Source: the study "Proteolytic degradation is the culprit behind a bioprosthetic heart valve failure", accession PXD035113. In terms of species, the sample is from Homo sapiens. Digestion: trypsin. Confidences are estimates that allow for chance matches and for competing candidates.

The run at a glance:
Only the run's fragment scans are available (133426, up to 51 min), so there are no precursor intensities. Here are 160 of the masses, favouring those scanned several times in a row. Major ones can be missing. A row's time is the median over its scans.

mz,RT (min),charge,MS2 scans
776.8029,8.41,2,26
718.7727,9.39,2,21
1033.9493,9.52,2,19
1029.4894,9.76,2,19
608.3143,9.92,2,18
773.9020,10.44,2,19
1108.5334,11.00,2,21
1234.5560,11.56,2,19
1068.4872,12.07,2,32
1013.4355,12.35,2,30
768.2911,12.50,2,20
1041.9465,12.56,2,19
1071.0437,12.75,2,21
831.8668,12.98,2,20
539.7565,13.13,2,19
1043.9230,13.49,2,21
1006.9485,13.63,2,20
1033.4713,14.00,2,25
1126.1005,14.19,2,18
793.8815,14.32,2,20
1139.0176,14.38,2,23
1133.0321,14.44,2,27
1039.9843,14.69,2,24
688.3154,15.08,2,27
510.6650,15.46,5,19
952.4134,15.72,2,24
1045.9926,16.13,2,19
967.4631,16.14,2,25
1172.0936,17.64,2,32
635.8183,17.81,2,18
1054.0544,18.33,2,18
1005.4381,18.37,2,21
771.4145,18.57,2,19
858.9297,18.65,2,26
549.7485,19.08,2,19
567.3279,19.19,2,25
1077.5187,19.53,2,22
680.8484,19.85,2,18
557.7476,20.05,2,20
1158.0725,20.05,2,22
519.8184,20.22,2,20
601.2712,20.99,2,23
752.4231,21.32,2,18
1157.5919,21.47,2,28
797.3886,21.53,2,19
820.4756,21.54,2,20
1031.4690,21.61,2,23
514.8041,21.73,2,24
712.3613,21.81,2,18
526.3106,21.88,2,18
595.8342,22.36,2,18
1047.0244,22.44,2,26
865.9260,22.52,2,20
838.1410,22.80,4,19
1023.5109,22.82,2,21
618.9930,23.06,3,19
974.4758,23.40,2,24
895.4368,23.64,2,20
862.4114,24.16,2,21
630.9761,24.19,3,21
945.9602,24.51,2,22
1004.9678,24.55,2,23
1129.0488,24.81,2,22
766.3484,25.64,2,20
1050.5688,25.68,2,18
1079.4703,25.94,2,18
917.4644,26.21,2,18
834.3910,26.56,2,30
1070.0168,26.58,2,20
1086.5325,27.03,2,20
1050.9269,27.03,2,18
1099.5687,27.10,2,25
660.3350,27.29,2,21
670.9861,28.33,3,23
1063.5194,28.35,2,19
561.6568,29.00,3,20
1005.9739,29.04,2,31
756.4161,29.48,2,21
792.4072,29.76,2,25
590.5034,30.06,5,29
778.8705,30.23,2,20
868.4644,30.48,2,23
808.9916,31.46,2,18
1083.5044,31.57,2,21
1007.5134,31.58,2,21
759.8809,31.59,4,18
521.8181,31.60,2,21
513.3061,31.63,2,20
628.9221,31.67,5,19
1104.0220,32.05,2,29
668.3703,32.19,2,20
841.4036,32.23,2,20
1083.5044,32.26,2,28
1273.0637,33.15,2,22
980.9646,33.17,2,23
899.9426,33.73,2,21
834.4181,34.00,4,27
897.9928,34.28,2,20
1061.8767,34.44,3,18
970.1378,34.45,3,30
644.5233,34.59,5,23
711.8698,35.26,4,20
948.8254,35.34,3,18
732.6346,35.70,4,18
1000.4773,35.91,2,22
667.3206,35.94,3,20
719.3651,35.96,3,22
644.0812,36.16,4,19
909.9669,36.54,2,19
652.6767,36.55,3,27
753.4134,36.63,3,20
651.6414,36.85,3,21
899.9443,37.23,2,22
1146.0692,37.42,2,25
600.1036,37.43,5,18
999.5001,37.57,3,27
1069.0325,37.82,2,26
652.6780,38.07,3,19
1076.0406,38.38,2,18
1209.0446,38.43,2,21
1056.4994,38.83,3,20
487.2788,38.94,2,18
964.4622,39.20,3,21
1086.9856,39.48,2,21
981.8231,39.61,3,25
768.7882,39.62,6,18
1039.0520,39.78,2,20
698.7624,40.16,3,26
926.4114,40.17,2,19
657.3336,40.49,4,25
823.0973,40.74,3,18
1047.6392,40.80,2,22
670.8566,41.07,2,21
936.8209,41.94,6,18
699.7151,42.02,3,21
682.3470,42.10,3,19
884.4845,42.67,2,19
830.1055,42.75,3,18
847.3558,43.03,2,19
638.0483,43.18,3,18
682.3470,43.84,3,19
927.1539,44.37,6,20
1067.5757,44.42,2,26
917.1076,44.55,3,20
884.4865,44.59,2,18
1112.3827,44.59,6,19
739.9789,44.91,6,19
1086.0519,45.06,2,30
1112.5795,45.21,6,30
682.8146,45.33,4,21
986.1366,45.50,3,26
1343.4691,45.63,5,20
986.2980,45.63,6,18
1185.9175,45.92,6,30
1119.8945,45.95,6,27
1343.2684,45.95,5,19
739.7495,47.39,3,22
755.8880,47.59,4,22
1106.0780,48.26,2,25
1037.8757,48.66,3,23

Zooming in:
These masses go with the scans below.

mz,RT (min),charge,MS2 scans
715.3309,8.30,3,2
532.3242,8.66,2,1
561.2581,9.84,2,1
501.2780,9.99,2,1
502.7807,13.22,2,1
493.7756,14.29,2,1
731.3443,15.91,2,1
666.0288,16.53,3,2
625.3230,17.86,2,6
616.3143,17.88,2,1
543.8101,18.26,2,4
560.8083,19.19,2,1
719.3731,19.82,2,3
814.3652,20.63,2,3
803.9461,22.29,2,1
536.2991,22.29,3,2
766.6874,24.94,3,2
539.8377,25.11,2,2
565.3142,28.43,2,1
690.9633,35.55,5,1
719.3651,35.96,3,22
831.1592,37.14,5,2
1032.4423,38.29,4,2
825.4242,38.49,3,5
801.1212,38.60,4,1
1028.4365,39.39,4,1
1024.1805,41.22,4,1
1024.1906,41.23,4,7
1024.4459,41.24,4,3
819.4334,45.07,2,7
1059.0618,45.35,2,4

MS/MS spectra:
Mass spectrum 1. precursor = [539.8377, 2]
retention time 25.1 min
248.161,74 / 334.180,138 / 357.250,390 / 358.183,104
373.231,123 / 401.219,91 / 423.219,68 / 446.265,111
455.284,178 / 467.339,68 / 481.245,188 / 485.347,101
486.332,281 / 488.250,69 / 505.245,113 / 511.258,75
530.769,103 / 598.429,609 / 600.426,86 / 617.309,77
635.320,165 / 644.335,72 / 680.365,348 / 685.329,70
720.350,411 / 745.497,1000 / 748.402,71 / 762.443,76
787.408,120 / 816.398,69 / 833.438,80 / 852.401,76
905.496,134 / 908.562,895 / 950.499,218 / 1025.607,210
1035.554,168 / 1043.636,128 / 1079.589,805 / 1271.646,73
Assigned peaks:
y(3)	357.250
y(4)	485.347
y(5)	598.429
y(6)	745.497
y(7)	908.562
b(3)	334.180
b(4)	481.245
Likeliest peptide: GLYFIKPLK
ID confidence: high

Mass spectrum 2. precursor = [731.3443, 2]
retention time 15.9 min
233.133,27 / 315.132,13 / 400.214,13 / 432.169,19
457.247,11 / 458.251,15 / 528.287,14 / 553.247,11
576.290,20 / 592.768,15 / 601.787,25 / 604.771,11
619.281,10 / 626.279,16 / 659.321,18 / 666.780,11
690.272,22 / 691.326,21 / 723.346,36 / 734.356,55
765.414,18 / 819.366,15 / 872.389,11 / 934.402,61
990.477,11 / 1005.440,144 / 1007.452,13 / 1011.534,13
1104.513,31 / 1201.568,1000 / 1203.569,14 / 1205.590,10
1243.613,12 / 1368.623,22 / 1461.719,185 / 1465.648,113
Assigned peaks:
y(4)	576.290
y(5)	691.326
y(6)	819.366
y(7)	934.402
y(8)	1005.440
y(9)	1104.513
y(10)	1201.568
b(4)	457.247
b(5)	528.287
y(10)-NH3++	592.768
a(2)	233.133
int(ADQ)	315.132
int(PVADQD)	626.279
Likeliest peptide: M(ox)LPVADQDQC(cam)IR
ID confidence: high

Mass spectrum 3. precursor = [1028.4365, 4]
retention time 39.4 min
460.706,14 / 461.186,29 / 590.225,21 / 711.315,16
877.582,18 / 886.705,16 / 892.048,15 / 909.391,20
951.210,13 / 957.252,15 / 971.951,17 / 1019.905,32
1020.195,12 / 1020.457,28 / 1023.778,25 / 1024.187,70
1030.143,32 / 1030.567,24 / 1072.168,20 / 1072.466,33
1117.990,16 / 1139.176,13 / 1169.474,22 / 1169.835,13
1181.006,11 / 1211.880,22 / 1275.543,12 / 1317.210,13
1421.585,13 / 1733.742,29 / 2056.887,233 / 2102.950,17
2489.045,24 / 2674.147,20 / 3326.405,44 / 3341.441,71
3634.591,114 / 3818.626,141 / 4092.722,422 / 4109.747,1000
Assigned peaks:
y(17)++	971.951
y(18)	2102.950
y(20)++	1181.006
y(21)	2489.045
y(28)	3341.441
b(3)-NH3	461.186
b(4)-NH3	590.225
b(10)-NH3	1421.585
b(13)-NH3	1733.742
b(18)-NH3++	1169.474
precursor-NH3++++	1024.187
Likeliest peptide: QYWEYQFQHQPSQEEC(cam)EGSSLSAVFEHFAM(ox)MQR
ID confidence: very low
Alternative assignments: QYWEYQFQHQPSQEEC(cam)EGSSLSAVFEHFAMM(ox)QR - very low
The site of the modification is ambiguous.

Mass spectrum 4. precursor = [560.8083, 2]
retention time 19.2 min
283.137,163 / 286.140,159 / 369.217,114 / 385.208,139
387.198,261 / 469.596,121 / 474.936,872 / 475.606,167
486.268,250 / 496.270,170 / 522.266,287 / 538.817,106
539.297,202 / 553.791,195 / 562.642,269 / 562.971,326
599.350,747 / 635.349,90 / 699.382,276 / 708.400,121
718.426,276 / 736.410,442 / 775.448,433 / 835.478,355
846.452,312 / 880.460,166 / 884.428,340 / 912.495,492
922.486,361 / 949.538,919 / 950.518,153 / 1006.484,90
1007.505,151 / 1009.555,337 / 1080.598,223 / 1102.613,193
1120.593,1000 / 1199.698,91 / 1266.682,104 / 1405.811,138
Assigned peaks:
y(3)	387.198
y(4)	486.268
y(5)	599.350
y(6)	736.410
y(7)	835.478
b(2)	286.140
b(3)	385.208
b(4)	522.266
b(5)	635.349
Likeliest peptide: (cam)-IDVHLVPDR
ID confidence: medium
Alternative assignments: ID(cam)VHLVPDR - very low
The site of the modification is ambiguous.

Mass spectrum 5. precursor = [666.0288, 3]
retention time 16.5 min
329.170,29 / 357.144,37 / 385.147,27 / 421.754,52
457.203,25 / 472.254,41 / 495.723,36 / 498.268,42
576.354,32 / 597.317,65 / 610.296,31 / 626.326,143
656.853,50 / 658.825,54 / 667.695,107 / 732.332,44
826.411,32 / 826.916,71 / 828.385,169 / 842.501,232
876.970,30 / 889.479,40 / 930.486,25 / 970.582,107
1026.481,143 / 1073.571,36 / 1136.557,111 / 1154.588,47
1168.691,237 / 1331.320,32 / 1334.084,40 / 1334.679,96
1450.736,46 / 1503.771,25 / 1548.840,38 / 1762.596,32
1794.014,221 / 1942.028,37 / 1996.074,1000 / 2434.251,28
Assigned peaks:
y(8)	842.501
y(8)++	421.754
y(9)	970.582
y(11)	1168.691
y(17)	1794.014
b(4)	472.254
b(6)	626.326
b(8)	828.385
b(10)	1026.481
b(11)	1154.588
b(16)++	826.411
b(11)-H2O	1136.557
precursor	1996.074
Likeliest peptide: SDIRPGSDPTKPDATLVVK
ID confidence: fairly high

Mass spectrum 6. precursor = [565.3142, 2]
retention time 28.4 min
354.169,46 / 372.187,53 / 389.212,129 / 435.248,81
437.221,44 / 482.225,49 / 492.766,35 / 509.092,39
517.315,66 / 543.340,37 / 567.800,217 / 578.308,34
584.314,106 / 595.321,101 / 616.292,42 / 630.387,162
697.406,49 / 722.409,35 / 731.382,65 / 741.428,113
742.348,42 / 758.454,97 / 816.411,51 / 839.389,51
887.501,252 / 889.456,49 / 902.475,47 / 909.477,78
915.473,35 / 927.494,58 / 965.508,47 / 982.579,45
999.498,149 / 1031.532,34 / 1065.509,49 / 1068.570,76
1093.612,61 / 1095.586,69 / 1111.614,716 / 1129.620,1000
Assigned peaks:
y(3)	389.212
y(4)	517.315
y(7)	887.501
b(6)	741.428
b(7)++	435.248
y(3)-NH3	372.187
y(8)-H2O	982.579
b(5)-H2O	595.321
b(8)-H2O	965.508
Likeliest peptide: EIIQEKQNK
ID confidence: high

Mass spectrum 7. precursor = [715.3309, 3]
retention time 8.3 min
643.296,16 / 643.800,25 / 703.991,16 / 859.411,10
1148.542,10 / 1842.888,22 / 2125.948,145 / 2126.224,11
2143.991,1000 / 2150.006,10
Assigned peaks:
y(9)	1148.542
y(10)++	643.296
y(15)	1842.888
b(7)	859.411
precursor	2143.991
Likeliest peptide: WDTNKVDHHTDKYENNK
ID confidence: low

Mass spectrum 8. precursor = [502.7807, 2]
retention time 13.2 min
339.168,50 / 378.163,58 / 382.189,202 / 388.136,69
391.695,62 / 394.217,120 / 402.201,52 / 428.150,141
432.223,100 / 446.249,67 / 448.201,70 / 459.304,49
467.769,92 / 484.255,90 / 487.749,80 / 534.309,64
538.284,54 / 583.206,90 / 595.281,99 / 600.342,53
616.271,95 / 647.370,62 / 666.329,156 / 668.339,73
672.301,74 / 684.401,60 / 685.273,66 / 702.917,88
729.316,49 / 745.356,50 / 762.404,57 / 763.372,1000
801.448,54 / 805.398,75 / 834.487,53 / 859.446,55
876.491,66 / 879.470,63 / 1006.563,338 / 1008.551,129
Assigned peaks:
y(5)	595.281
y(6)	666.329
y(7)	763.372
y(7)++	382.189
y(7)-H2O	745.356
y(8)-NH3	859.446
Likeliest peptide: KLPASFDAR
ID confidence: low

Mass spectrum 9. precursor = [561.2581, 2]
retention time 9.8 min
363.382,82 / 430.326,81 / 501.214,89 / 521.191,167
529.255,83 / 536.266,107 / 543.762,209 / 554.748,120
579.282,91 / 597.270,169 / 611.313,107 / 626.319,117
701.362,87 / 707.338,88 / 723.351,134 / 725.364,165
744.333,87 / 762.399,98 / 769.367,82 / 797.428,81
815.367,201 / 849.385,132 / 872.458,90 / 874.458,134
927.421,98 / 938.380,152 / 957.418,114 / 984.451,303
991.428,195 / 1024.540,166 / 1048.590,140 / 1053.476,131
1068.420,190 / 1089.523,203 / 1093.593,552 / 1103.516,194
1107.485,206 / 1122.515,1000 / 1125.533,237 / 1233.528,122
Assigned peaks:
y(6)	725.364
y(8)	927.421
y(9)	984.451
b(6)	597.270
b(7)	744.333
b(8)	815.367
Likeliest peptide: HGDSVTFAC(cam)K
ID confidence: high

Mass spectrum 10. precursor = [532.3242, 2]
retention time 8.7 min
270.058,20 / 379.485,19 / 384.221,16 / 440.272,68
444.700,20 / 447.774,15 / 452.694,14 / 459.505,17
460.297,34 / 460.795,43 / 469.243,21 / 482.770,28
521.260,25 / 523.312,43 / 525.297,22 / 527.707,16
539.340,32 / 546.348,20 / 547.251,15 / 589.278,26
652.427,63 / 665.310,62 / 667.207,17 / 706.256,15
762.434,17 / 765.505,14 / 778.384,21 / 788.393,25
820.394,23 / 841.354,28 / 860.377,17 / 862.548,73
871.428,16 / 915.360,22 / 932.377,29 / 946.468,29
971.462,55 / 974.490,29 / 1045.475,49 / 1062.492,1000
Assigned peaks:
y(3)	440.272
y(4)	539.340
y(5)	652.427
y(6)	765.505
y(7)	862.548
y(8)++	460.297
b(6)	525.297
precursor-H2O++	523.312
Likeliest peptide: SGGPLIVHKR
ID confidence: high

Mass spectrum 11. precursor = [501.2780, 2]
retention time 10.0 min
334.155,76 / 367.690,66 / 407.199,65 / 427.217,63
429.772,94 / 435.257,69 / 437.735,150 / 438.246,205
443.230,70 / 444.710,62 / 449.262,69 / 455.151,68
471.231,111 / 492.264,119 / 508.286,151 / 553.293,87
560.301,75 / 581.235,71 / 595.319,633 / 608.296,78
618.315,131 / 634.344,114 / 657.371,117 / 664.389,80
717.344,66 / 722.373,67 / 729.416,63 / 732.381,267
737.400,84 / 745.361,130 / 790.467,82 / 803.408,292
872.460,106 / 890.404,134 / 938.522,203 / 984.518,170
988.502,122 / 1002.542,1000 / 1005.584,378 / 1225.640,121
Assigned peaks:
y(4)	508.286
y(5)	595.319
y(6)	732.381
y(7)	803.408
y(8)-NH3++	443.230
Likeliest peptide: VVAHSSVFR
ID confidence: high

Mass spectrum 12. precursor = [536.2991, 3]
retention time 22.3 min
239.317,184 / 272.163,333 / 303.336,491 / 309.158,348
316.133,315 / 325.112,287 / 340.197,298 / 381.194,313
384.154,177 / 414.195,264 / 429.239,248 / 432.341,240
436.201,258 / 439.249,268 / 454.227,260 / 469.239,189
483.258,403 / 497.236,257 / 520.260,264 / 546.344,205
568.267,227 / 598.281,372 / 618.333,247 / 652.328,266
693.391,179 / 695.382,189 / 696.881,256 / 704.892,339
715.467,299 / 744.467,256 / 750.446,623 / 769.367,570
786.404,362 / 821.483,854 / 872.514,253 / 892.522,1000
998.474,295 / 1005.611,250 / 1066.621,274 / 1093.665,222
Assigned peaks:
y(7)	750.446
y(8)	821.483
y(9)	892.522
y(10)	1005.611
b(9)	786.404
y(15)-NH3++	695.382
b(6)-H2O	497.236
Likeliest peptide: TVEGAGSIAAATGFVKK
ID confidence: fairly high

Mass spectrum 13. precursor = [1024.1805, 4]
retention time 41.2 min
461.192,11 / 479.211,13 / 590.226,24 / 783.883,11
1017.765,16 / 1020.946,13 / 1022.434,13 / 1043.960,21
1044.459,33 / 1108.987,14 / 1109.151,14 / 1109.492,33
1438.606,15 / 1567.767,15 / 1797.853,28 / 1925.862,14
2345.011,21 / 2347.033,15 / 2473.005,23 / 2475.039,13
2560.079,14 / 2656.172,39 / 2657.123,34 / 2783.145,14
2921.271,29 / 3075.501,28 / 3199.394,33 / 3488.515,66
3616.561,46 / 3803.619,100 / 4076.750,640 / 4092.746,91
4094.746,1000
Assigned peaks:
y(13)++	783.883
y(16)	1797.853
y(18)++	1043.960
y(20)	2345.011
y(25)	2921.271
y(30)	3616.561
b(10)	1438.606
b(4)-NH3	590.226
y(18)++ isotope	1044.459
Likeliest peptide: QYWEYQFQHQP(ox)SQ(-nh3)EEC(cam)EGSSLSAVFEHFAMMQR
ID confidence: very low

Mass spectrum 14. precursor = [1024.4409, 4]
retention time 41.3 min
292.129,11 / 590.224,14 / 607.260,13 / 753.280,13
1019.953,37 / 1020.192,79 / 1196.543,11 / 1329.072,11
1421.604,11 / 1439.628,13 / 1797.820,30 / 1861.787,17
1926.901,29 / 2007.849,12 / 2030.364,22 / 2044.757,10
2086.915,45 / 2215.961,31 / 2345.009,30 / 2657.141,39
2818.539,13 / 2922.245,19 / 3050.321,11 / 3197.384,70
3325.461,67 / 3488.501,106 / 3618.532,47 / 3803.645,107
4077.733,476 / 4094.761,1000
Assigned peaks:
y(9)	1196.543
y(16)	1797.820
y(17)	1926.901
y(18)	2086.915
y(19)	2215.961
y(20)	2345.009
y(23)	2657.141
y(23)++	1329.072
y(25)	2922.245
y(26)	3050.321
y(27)	3197.384
y(28)	3325.461
y(29)	3488.501
y(31)	3803.645
b(2)	292.129
b(4)	607.260
b(4)-NH3	590.224
b(5)-NH3	753.280
b(10)-NH3	1421.604
b(14)-H2O	1861.787
precursor-H2O++++	1019.953
precursor-NH3++++	1020.192
precursor	4094.761
Likeliest peptide: QYWEYQFQHQPSQEEC(cam)EGSSLSAVFEHFAMMQR
ID confidence: fairly high

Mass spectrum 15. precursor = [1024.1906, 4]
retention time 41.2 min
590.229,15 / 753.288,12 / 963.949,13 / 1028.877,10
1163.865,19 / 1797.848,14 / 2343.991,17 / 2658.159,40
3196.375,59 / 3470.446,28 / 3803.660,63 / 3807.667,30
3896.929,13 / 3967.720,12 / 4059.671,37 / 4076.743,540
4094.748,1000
Assigned peaks: no assignments
Likeliest peptide: unidentified

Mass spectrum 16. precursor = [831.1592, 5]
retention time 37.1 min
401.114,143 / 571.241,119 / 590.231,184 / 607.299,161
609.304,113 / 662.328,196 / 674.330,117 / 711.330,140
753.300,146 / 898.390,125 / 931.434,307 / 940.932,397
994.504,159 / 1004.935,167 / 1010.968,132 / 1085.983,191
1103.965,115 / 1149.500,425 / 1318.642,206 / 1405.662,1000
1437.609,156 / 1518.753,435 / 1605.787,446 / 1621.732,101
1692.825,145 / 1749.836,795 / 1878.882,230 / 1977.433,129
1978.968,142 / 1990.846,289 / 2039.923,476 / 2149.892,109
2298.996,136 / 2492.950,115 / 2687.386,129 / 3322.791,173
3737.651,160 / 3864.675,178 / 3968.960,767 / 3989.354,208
Assigned peaks: no assignments
Likeliest peptide: no reliable match

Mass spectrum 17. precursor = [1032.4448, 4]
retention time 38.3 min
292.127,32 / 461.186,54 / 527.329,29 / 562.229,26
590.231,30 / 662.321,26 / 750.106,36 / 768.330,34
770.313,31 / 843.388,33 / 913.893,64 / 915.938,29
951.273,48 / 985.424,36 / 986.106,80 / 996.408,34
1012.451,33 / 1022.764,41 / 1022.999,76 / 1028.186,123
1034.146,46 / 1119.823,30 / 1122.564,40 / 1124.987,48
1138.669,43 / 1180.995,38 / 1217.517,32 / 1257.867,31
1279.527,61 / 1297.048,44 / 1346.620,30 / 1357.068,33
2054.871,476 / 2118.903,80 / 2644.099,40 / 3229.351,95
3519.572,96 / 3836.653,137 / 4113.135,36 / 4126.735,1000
Relative to scan 14, the neutral mass is about 32.02 Da heavier. The peaks in common include scan 14's b(2). Moved by the same mass: that scan's y(18) to 2118.903, y(27) to 3229.351.
Assigned peaks:
y(14)++	843.388
y(18)	2118.903
y(25)+++	985.424
y(27)	3229.351
y(28)+++	1119.823
b(2)	292.127
b(5)	770.313
b(11)++	768.330
b(3)-NH3	461.186
b(4)-NH3	590.231
b(15)-NH3++	996.408
precursor-NH3++++	1028.186
precursor	4126.735
Likeliest peptide: QYWEYQFQHQPSQEEC(cam)EGSSLSAVFEHFAM(ox)M(ox)QR
ID confidence: low

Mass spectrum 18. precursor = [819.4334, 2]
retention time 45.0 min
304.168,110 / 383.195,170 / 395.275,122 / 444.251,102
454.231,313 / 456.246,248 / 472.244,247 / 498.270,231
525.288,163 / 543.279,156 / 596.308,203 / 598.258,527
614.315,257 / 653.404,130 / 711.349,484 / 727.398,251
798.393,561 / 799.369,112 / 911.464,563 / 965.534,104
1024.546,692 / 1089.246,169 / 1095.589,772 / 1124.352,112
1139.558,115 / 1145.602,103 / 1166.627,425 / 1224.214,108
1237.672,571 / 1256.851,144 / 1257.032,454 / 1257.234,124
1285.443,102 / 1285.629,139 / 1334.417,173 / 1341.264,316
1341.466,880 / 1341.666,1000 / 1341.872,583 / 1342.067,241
Assigned peaks:
y(4)	598.258
y(5)	711.349
y(6)	798.393
y(7)	911.464
y(8)	1024.546
y(9)	1095.589
y(10)	1166.627
y(11)	1237.672
b(5)	472.244
b(6)	543.279
b(7)	614.315
b(8)	727.398
b(4)-H2O	383.195
b(5)-H2O	454.231
b(7)-H2O	596.308
Likeliest peptide: SAELAAALLSIYMER
ID confidence: high

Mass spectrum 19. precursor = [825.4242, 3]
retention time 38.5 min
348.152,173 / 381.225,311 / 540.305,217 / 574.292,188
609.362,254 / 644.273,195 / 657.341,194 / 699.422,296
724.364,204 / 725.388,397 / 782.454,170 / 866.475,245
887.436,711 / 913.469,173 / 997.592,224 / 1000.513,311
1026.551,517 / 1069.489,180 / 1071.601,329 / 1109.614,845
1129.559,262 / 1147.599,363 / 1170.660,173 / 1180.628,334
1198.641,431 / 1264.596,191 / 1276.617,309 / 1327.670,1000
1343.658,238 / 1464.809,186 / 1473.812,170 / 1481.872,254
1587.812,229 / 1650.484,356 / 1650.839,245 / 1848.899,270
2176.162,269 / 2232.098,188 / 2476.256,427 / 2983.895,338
Assigned peaks:
y(3)	381.225
y(6)	724.364
y(7)	887.436
y(8)	1000.513
y(9)	1147.599
y(9)++	574.292
y(10)	1276.617
b(9)	913.469
b(10)	1026.551
b(12)	1198.641
b(13)	1327.670
b(15)	1587.812
y(9)-H2O	1129.559
b(12)-H2O	1180.628
b(17)-NH3	1848.899
Likeliest peptide: KIEIGDGAELTAEFLYDEVHPK
ID confidence: fairly high

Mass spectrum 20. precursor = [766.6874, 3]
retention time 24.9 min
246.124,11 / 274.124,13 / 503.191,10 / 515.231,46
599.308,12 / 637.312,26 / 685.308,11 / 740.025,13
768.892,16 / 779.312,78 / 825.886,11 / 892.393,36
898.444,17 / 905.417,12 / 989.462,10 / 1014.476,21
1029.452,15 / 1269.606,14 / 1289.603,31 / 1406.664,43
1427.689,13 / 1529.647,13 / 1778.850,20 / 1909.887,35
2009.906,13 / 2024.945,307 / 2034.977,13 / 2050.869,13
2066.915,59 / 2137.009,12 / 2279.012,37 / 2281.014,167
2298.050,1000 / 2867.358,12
Assigned peaks:
y(7)	779.312
y(8)	892.393
y(9)	1029.452
y(9)++	515.231
y(11)	1289.603
y(15)++	898.444
y(17)	2024.945
b(2)	274.124
b(4)	503.191
b(10)	1269.606
b(11)	1406.664
b(17)	2066.915
y(14)-NH3++	825.886
y(15)-NH3	1778.850
a(2)	246.124
precursor	2298.050
Likeliest peptide: C(cam)LNN(deam)QQLHFLHIGSC(cam)QDGR
ID confidence: low
Alternative assignments: C(cam)LN(deam)NQQLHFLHIGSC(cam)QDGR - very low
The site of the modification is ambiguous.

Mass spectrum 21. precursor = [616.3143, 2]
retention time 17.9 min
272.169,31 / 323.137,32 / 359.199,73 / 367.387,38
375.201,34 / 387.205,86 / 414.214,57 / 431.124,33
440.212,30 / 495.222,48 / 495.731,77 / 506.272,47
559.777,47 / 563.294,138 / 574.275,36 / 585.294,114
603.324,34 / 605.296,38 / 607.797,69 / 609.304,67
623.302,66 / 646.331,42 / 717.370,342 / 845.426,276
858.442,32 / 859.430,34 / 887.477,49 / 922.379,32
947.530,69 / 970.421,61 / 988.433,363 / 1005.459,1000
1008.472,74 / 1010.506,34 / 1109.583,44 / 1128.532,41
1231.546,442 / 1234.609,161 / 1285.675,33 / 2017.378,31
Assigned peaks:
y(2)	272.169
y(3)	359.199
y(4)	506.272
y(5)	563.294
y(6)	646.331
y(7)	717.370
y(8)	845.426
y(9)	1005.459
y(10)++	559.777
b(3)	387.205
y(8)-H2O++	414.214
y(9)-NH3	988.433
precursor-NH3++	607.797
Likeliest peptide: LIC(cam)QAT(-h2o)GFSPR
ID confidence: fairly high

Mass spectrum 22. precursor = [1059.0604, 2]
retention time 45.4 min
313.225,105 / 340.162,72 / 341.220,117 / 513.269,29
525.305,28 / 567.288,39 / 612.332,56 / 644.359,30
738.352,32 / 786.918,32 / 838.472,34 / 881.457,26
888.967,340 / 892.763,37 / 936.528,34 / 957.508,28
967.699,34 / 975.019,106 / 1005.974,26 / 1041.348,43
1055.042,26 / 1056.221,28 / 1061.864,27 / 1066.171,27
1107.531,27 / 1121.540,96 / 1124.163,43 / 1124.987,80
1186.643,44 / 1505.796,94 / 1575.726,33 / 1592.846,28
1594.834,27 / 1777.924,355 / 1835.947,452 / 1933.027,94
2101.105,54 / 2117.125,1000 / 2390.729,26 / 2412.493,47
Assigned peaks:
y(12)	1505.796
y(13)	1592.846
y(15)++	888.967
y(17)	1933.027
b(4)	341.220
b(6)	525.305
b(7)	612.332
a(4)	313.225
precursor	2117.125
Likeliest peptide: ALGVPSSPYTWLTVEVLER
ID confidence: low

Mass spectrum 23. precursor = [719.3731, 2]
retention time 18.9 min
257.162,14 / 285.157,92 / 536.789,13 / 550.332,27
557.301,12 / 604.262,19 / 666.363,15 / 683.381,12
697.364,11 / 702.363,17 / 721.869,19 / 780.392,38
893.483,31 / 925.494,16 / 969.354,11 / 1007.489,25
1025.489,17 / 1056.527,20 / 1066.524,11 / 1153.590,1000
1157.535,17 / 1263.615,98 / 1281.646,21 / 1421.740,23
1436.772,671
Assigned peaks:
y(4)	550.332
y(6)	780.392
y(7)	893.483
y(8)	1056.527
y(9)	1153.590
y(10)	1281.646
b(2)	285.157
y(10)-H2O	1263.615
a(2)	257.162
int(PYLDD)	604.262
Likeliest peptide: (cam)-VQPYLDDFQKK
ID confidence: fairly high

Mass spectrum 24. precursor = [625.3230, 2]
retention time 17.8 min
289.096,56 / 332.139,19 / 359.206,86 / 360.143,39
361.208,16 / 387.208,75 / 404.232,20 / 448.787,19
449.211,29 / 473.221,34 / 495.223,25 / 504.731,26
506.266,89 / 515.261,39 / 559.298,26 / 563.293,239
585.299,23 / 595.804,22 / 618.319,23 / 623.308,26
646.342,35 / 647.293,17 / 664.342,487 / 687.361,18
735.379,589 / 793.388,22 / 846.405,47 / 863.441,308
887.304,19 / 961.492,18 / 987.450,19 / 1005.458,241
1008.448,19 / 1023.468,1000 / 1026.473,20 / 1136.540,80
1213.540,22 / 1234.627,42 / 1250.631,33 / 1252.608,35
Compared with scan 21, this peptide measures about 18.02 Da heavier. Recurring here: that scan's b(3), y(3), y(4) and y(5). Shifted by that mass: scan 21's y(6) to 664.342, y(7) to 735.379, y(8) to 863.441, y(9) to 1023.468.
Assigned peaks:
y(3)	359.206
y(4)	506.266
y(5)	563.293
y(6)	664.342
y(7)	735.379
y(8)	863.441
y(9)	1023.468
y(10)	1136.540
b(3)	387.208
b(4)	515.261
b(6)	687.361
y(6)-H2O	646.342
y(8)-NH3	846.405
y(9)-H2O	1005.458
int(C(cam)Q)	289.096
int(IC(cam)QA)	473.221
Likeliest peptide: LIC(cam)QATGFSPR
ID confidence: high

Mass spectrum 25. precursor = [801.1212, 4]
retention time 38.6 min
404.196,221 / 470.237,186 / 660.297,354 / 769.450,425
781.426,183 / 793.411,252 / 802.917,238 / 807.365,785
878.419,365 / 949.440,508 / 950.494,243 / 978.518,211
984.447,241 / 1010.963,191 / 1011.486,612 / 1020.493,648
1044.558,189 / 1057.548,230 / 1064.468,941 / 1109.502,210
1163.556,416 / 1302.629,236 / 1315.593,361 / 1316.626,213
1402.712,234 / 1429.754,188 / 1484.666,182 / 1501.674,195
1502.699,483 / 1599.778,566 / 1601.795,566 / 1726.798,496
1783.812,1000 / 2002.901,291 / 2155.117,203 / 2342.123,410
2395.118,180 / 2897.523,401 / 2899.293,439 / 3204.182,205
Assigned peaks:
y(5)	660.297
y(6)	807.365
y(8)	949.440
y(9)	1064.468
b(11)	1315.593
b(12)	1501.674
b(14)	1726.798
b(15)	1783.812
b(17)++	984.447
b(22)	2395.118
b(12)-NH3	1484.666
b(18)-H2O++	1010.963
Likeliest peptide: DGWHSWPIAHQWPQGPSAVDAAFS(-h2o)WEEK
ID confidence: very low
Alternative assignments: DGWHSWPIAHQWPQGPSAVDAAFSWE(-h2o)EK - very low; DGWHSWPIAHQWPQGPSAVDAAFSWEE(-h2o)K - very low
The site of the modification is ambiguous.

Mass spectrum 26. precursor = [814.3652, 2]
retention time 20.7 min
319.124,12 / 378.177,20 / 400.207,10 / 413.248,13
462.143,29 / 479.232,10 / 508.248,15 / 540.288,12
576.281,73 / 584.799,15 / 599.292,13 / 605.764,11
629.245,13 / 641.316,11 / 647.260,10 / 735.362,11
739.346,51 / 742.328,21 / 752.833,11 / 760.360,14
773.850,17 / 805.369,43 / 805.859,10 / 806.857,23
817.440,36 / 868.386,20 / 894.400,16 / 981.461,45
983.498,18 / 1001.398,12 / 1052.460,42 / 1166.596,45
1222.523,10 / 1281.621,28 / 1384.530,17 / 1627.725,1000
Assigned peaks:
y(3)	378.177
y(4)	479.232
y(5)	576.281
y(6)	739.346
y(7)	868.386
y(8)	981.461
y(10)	1166.596
y(11)	1281.621
y(11)++	641.316
b(3)	462.143
b(5)	647.260
b(8)	1052.460
b(5)-H2O	629.245
b(6)-H2O	742.328
a(2)	319.124
precursor-H2O++	805.369
precursor-NH3++	805.859
precursor	1627.725
Likeliest peptide: C(cam)WDGKLEYPTC(cam)AK
ID confidence: high

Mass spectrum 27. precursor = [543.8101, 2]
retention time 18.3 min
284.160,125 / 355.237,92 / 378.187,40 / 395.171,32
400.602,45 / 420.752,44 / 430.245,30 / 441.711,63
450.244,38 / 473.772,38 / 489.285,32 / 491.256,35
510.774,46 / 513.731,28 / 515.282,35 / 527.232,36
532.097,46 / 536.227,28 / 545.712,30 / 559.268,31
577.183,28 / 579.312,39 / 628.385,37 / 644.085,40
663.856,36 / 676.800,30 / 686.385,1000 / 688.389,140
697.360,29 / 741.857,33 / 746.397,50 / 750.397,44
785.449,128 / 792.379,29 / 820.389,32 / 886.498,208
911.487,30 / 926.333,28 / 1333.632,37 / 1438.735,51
Assigned peaks:
y(6)	686.385
y(7)	785.449
y(8)	886.498
b(3)-H2O	284.160
Likeliest peptide: TVTVPVEVSR
ID confidence: medium

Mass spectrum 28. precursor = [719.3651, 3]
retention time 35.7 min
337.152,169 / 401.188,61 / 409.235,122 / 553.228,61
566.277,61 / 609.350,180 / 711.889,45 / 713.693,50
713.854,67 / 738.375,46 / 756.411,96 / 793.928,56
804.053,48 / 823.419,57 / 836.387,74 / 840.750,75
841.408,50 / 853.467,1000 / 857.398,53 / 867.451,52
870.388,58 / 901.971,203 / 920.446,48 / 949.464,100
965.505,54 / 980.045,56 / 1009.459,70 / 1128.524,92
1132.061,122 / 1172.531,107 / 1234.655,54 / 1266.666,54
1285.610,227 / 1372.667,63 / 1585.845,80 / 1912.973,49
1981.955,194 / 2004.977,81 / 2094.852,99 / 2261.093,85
Assigned peaks:
y(3)	409.235
y(5)	609.350
y(6)	756.411
y(7)	853.467
y(10)	1266.666
y(13)++	823.419
b(16)	1981.955
b(8)-H2O	1009.459
b(9)-H2O	1172.531
b(10)-H2O	1285.610
precursor-NH3+++	713.693
Likeliest peptide: REPQDTYHYLPFSLPHR
ID confidence: fairly high

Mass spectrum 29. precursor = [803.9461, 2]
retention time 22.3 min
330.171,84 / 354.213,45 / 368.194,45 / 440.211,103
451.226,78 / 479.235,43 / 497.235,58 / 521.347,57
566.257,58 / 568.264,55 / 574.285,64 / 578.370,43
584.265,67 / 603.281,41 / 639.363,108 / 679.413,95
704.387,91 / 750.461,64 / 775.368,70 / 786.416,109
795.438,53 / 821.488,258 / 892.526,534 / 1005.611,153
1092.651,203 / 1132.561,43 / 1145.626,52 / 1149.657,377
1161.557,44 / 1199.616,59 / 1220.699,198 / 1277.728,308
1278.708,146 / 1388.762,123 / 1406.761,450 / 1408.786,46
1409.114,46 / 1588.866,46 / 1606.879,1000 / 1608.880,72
Same neutral mass as scan 12, in a different charge state and at about the same time. Shared peaks include that scan's y(7), y(8), y(9) and y(10).
Assigned peaks:
y(4)	521.347
y(5)	578.370
y(6)	679.413
y(7)	750.461
y(8)	821.488
y(9)	892.526
y(10)	1005.611
y(11)	1092.651
y(12)	1149.657
y(13)	1220.699
y(14)	1277.728
y(14)++	639.363
y(15)	1406.761
b(3)	330.171
y(15)-H2O	1388.762
b(5)-H2O	440.211
b(6)-H2O	497.235
b(7)-H2O	584.265
precursor-NH3++	795.438
precursor	1606.879
Likeliest peptide: TVEGAGSIAAATGFVKK
ID confidence: high

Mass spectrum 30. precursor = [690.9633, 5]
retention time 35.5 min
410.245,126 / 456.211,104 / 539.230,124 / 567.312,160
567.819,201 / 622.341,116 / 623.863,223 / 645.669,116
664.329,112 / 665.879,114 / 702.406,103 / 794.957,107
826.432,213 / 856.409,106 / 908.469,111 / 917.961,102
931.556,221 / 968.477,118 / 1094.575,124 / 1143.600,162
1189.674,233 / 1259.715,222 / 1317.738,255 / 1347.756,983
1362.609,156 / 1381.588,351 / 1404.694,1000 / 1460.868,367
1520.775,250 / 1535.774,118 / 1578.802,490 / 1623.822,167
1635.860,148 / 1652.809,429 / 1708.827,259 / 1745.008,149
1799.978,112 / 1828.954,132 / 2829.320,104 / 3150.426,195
Assigned peaks:
y(7)	931.556
y(9)++	567.312
y(10)++	623.863
y(11)	1317.738
y(14)++	794.957
y(16)	1799.978
b(15)	1520.775
y(9)++ isotope	567.819
Likeliest peptide: KVADALTNAVAHVDDMPNALSALSDLHAH(cam)KLR
ID confidence: very low
Alternative assignments: KVADALTNAVAHVDDMPNALSALSDLH(cam)AHKLR - very low; KVADALTNAVAHVDDMPNALSALSDLHAHK(cam)LR - very low
The site of the modification is ambiguous.

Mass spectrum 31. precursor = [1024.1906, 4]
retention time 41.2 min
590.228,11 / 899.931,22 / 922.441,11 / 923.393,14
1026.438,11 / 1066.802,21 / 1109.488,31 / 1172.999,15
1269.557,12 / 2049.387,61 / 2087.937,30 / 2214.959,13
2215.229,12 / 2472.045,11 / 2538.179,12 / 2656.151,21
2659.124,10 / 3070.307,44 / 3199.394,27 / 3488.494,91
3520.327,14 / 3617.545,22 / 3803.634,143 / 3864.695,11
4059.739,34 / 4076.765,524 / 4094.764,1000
Assigned peaks: no assignments
Likeliest peptide: unidentified

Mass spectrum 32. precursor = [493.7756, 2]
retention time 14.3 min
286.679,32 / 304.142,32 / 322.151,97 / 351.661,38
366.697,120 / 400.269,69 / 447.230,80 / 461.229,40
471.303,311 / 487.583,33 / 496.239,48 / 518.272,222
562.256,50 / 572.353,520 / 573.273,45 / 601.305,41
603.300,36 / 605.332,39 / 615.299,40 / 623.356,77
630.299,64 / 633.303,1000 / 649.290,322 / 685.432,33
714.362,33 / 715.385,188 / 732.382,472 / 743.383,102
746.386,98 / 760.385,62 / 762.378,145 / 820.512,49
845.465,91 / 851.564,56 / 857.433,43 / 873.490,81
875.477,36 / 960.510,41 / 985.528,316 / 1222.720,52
Assigned peaks: no assignments
Likeliest peptide: none found

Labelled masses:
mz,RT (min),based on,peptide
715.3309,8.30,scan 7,WDTNKVDHHTDKYENNK (uncertain)
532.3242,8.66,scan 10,SGGPLIVHKR
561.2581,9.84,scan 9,HGDSVTFAC(cam)K
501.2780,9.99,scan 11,VVAHSSVFR
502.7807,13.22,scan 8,KLPASFDAR (uncertain)
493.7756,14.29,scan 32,no label
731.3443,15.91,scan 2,M(ox)LPVADQDQC(cam)IR
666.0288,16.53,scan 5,SDIRPGSDPTKPDATLVVK
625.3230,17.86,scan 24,LIC(cam)QATGFSPR
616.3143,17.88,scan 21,LIC(cam)QAT(-h2o)GFSPR
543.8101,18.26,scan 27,TVTVPVEVSR (uncertain)
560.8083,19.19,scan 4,(cam)-IDVHLVPDR (uncertain)
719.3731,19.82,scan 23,(cam)-VQPYLDDFQKK
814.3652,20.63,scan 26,C(cam)WDGKLEYPTC(cam)AK
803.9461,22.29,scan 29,TVEGAGSIAAATGFVKK
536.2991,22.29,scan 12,TVEGAGSIAAATGFVKK
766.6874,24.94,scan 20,C(cam)LNN(deam)QQLHFLHIGSC(cam)QDGR (site uncertain)
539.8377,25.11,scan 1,GLYFIKPLK
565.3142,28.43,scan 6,EIIQEKQNK
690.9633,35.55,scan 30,KVADALTNAVAHVDDMPNALSALSDLHAH(cam)KLR (only a guess)
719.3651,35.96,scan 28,REPQDTYHYLPFSLPHR
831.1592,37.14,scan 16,no label
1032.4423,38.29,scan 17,QYWEYQFQHQPSQEEC(cam)EGSSLSAVFEHFAM(ox)M(ox)QR (uncertain)
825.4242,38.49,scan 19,KIEIGDGAELTAEFLYDEVHPK
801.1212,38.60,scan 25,DGWHSWPIAHQWPQGPSAVDAAFS(-h2o)WEEK (only a guess)
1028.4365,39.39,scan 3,QYWEYQFQHQPSQEEC(cam)EGSSLSAVFEHFAM(ox)MQR (only a guess)
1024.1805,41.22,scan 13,QYWEYQFQHQP(ox)SQ(-nh3)EEC(cam)EGSSLSAVFEHFAMMQR (only a guess)
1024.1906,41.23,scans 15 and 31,no label
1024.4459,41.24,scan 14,QYWEYQFQHQPSQEEC(cam)EGSSLSAVFEHFAMMQR
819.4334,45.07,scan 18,SAELAAALLSIYMER
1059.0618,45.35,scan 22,ALGVPSSPYTWLTVEVLER (uncertain)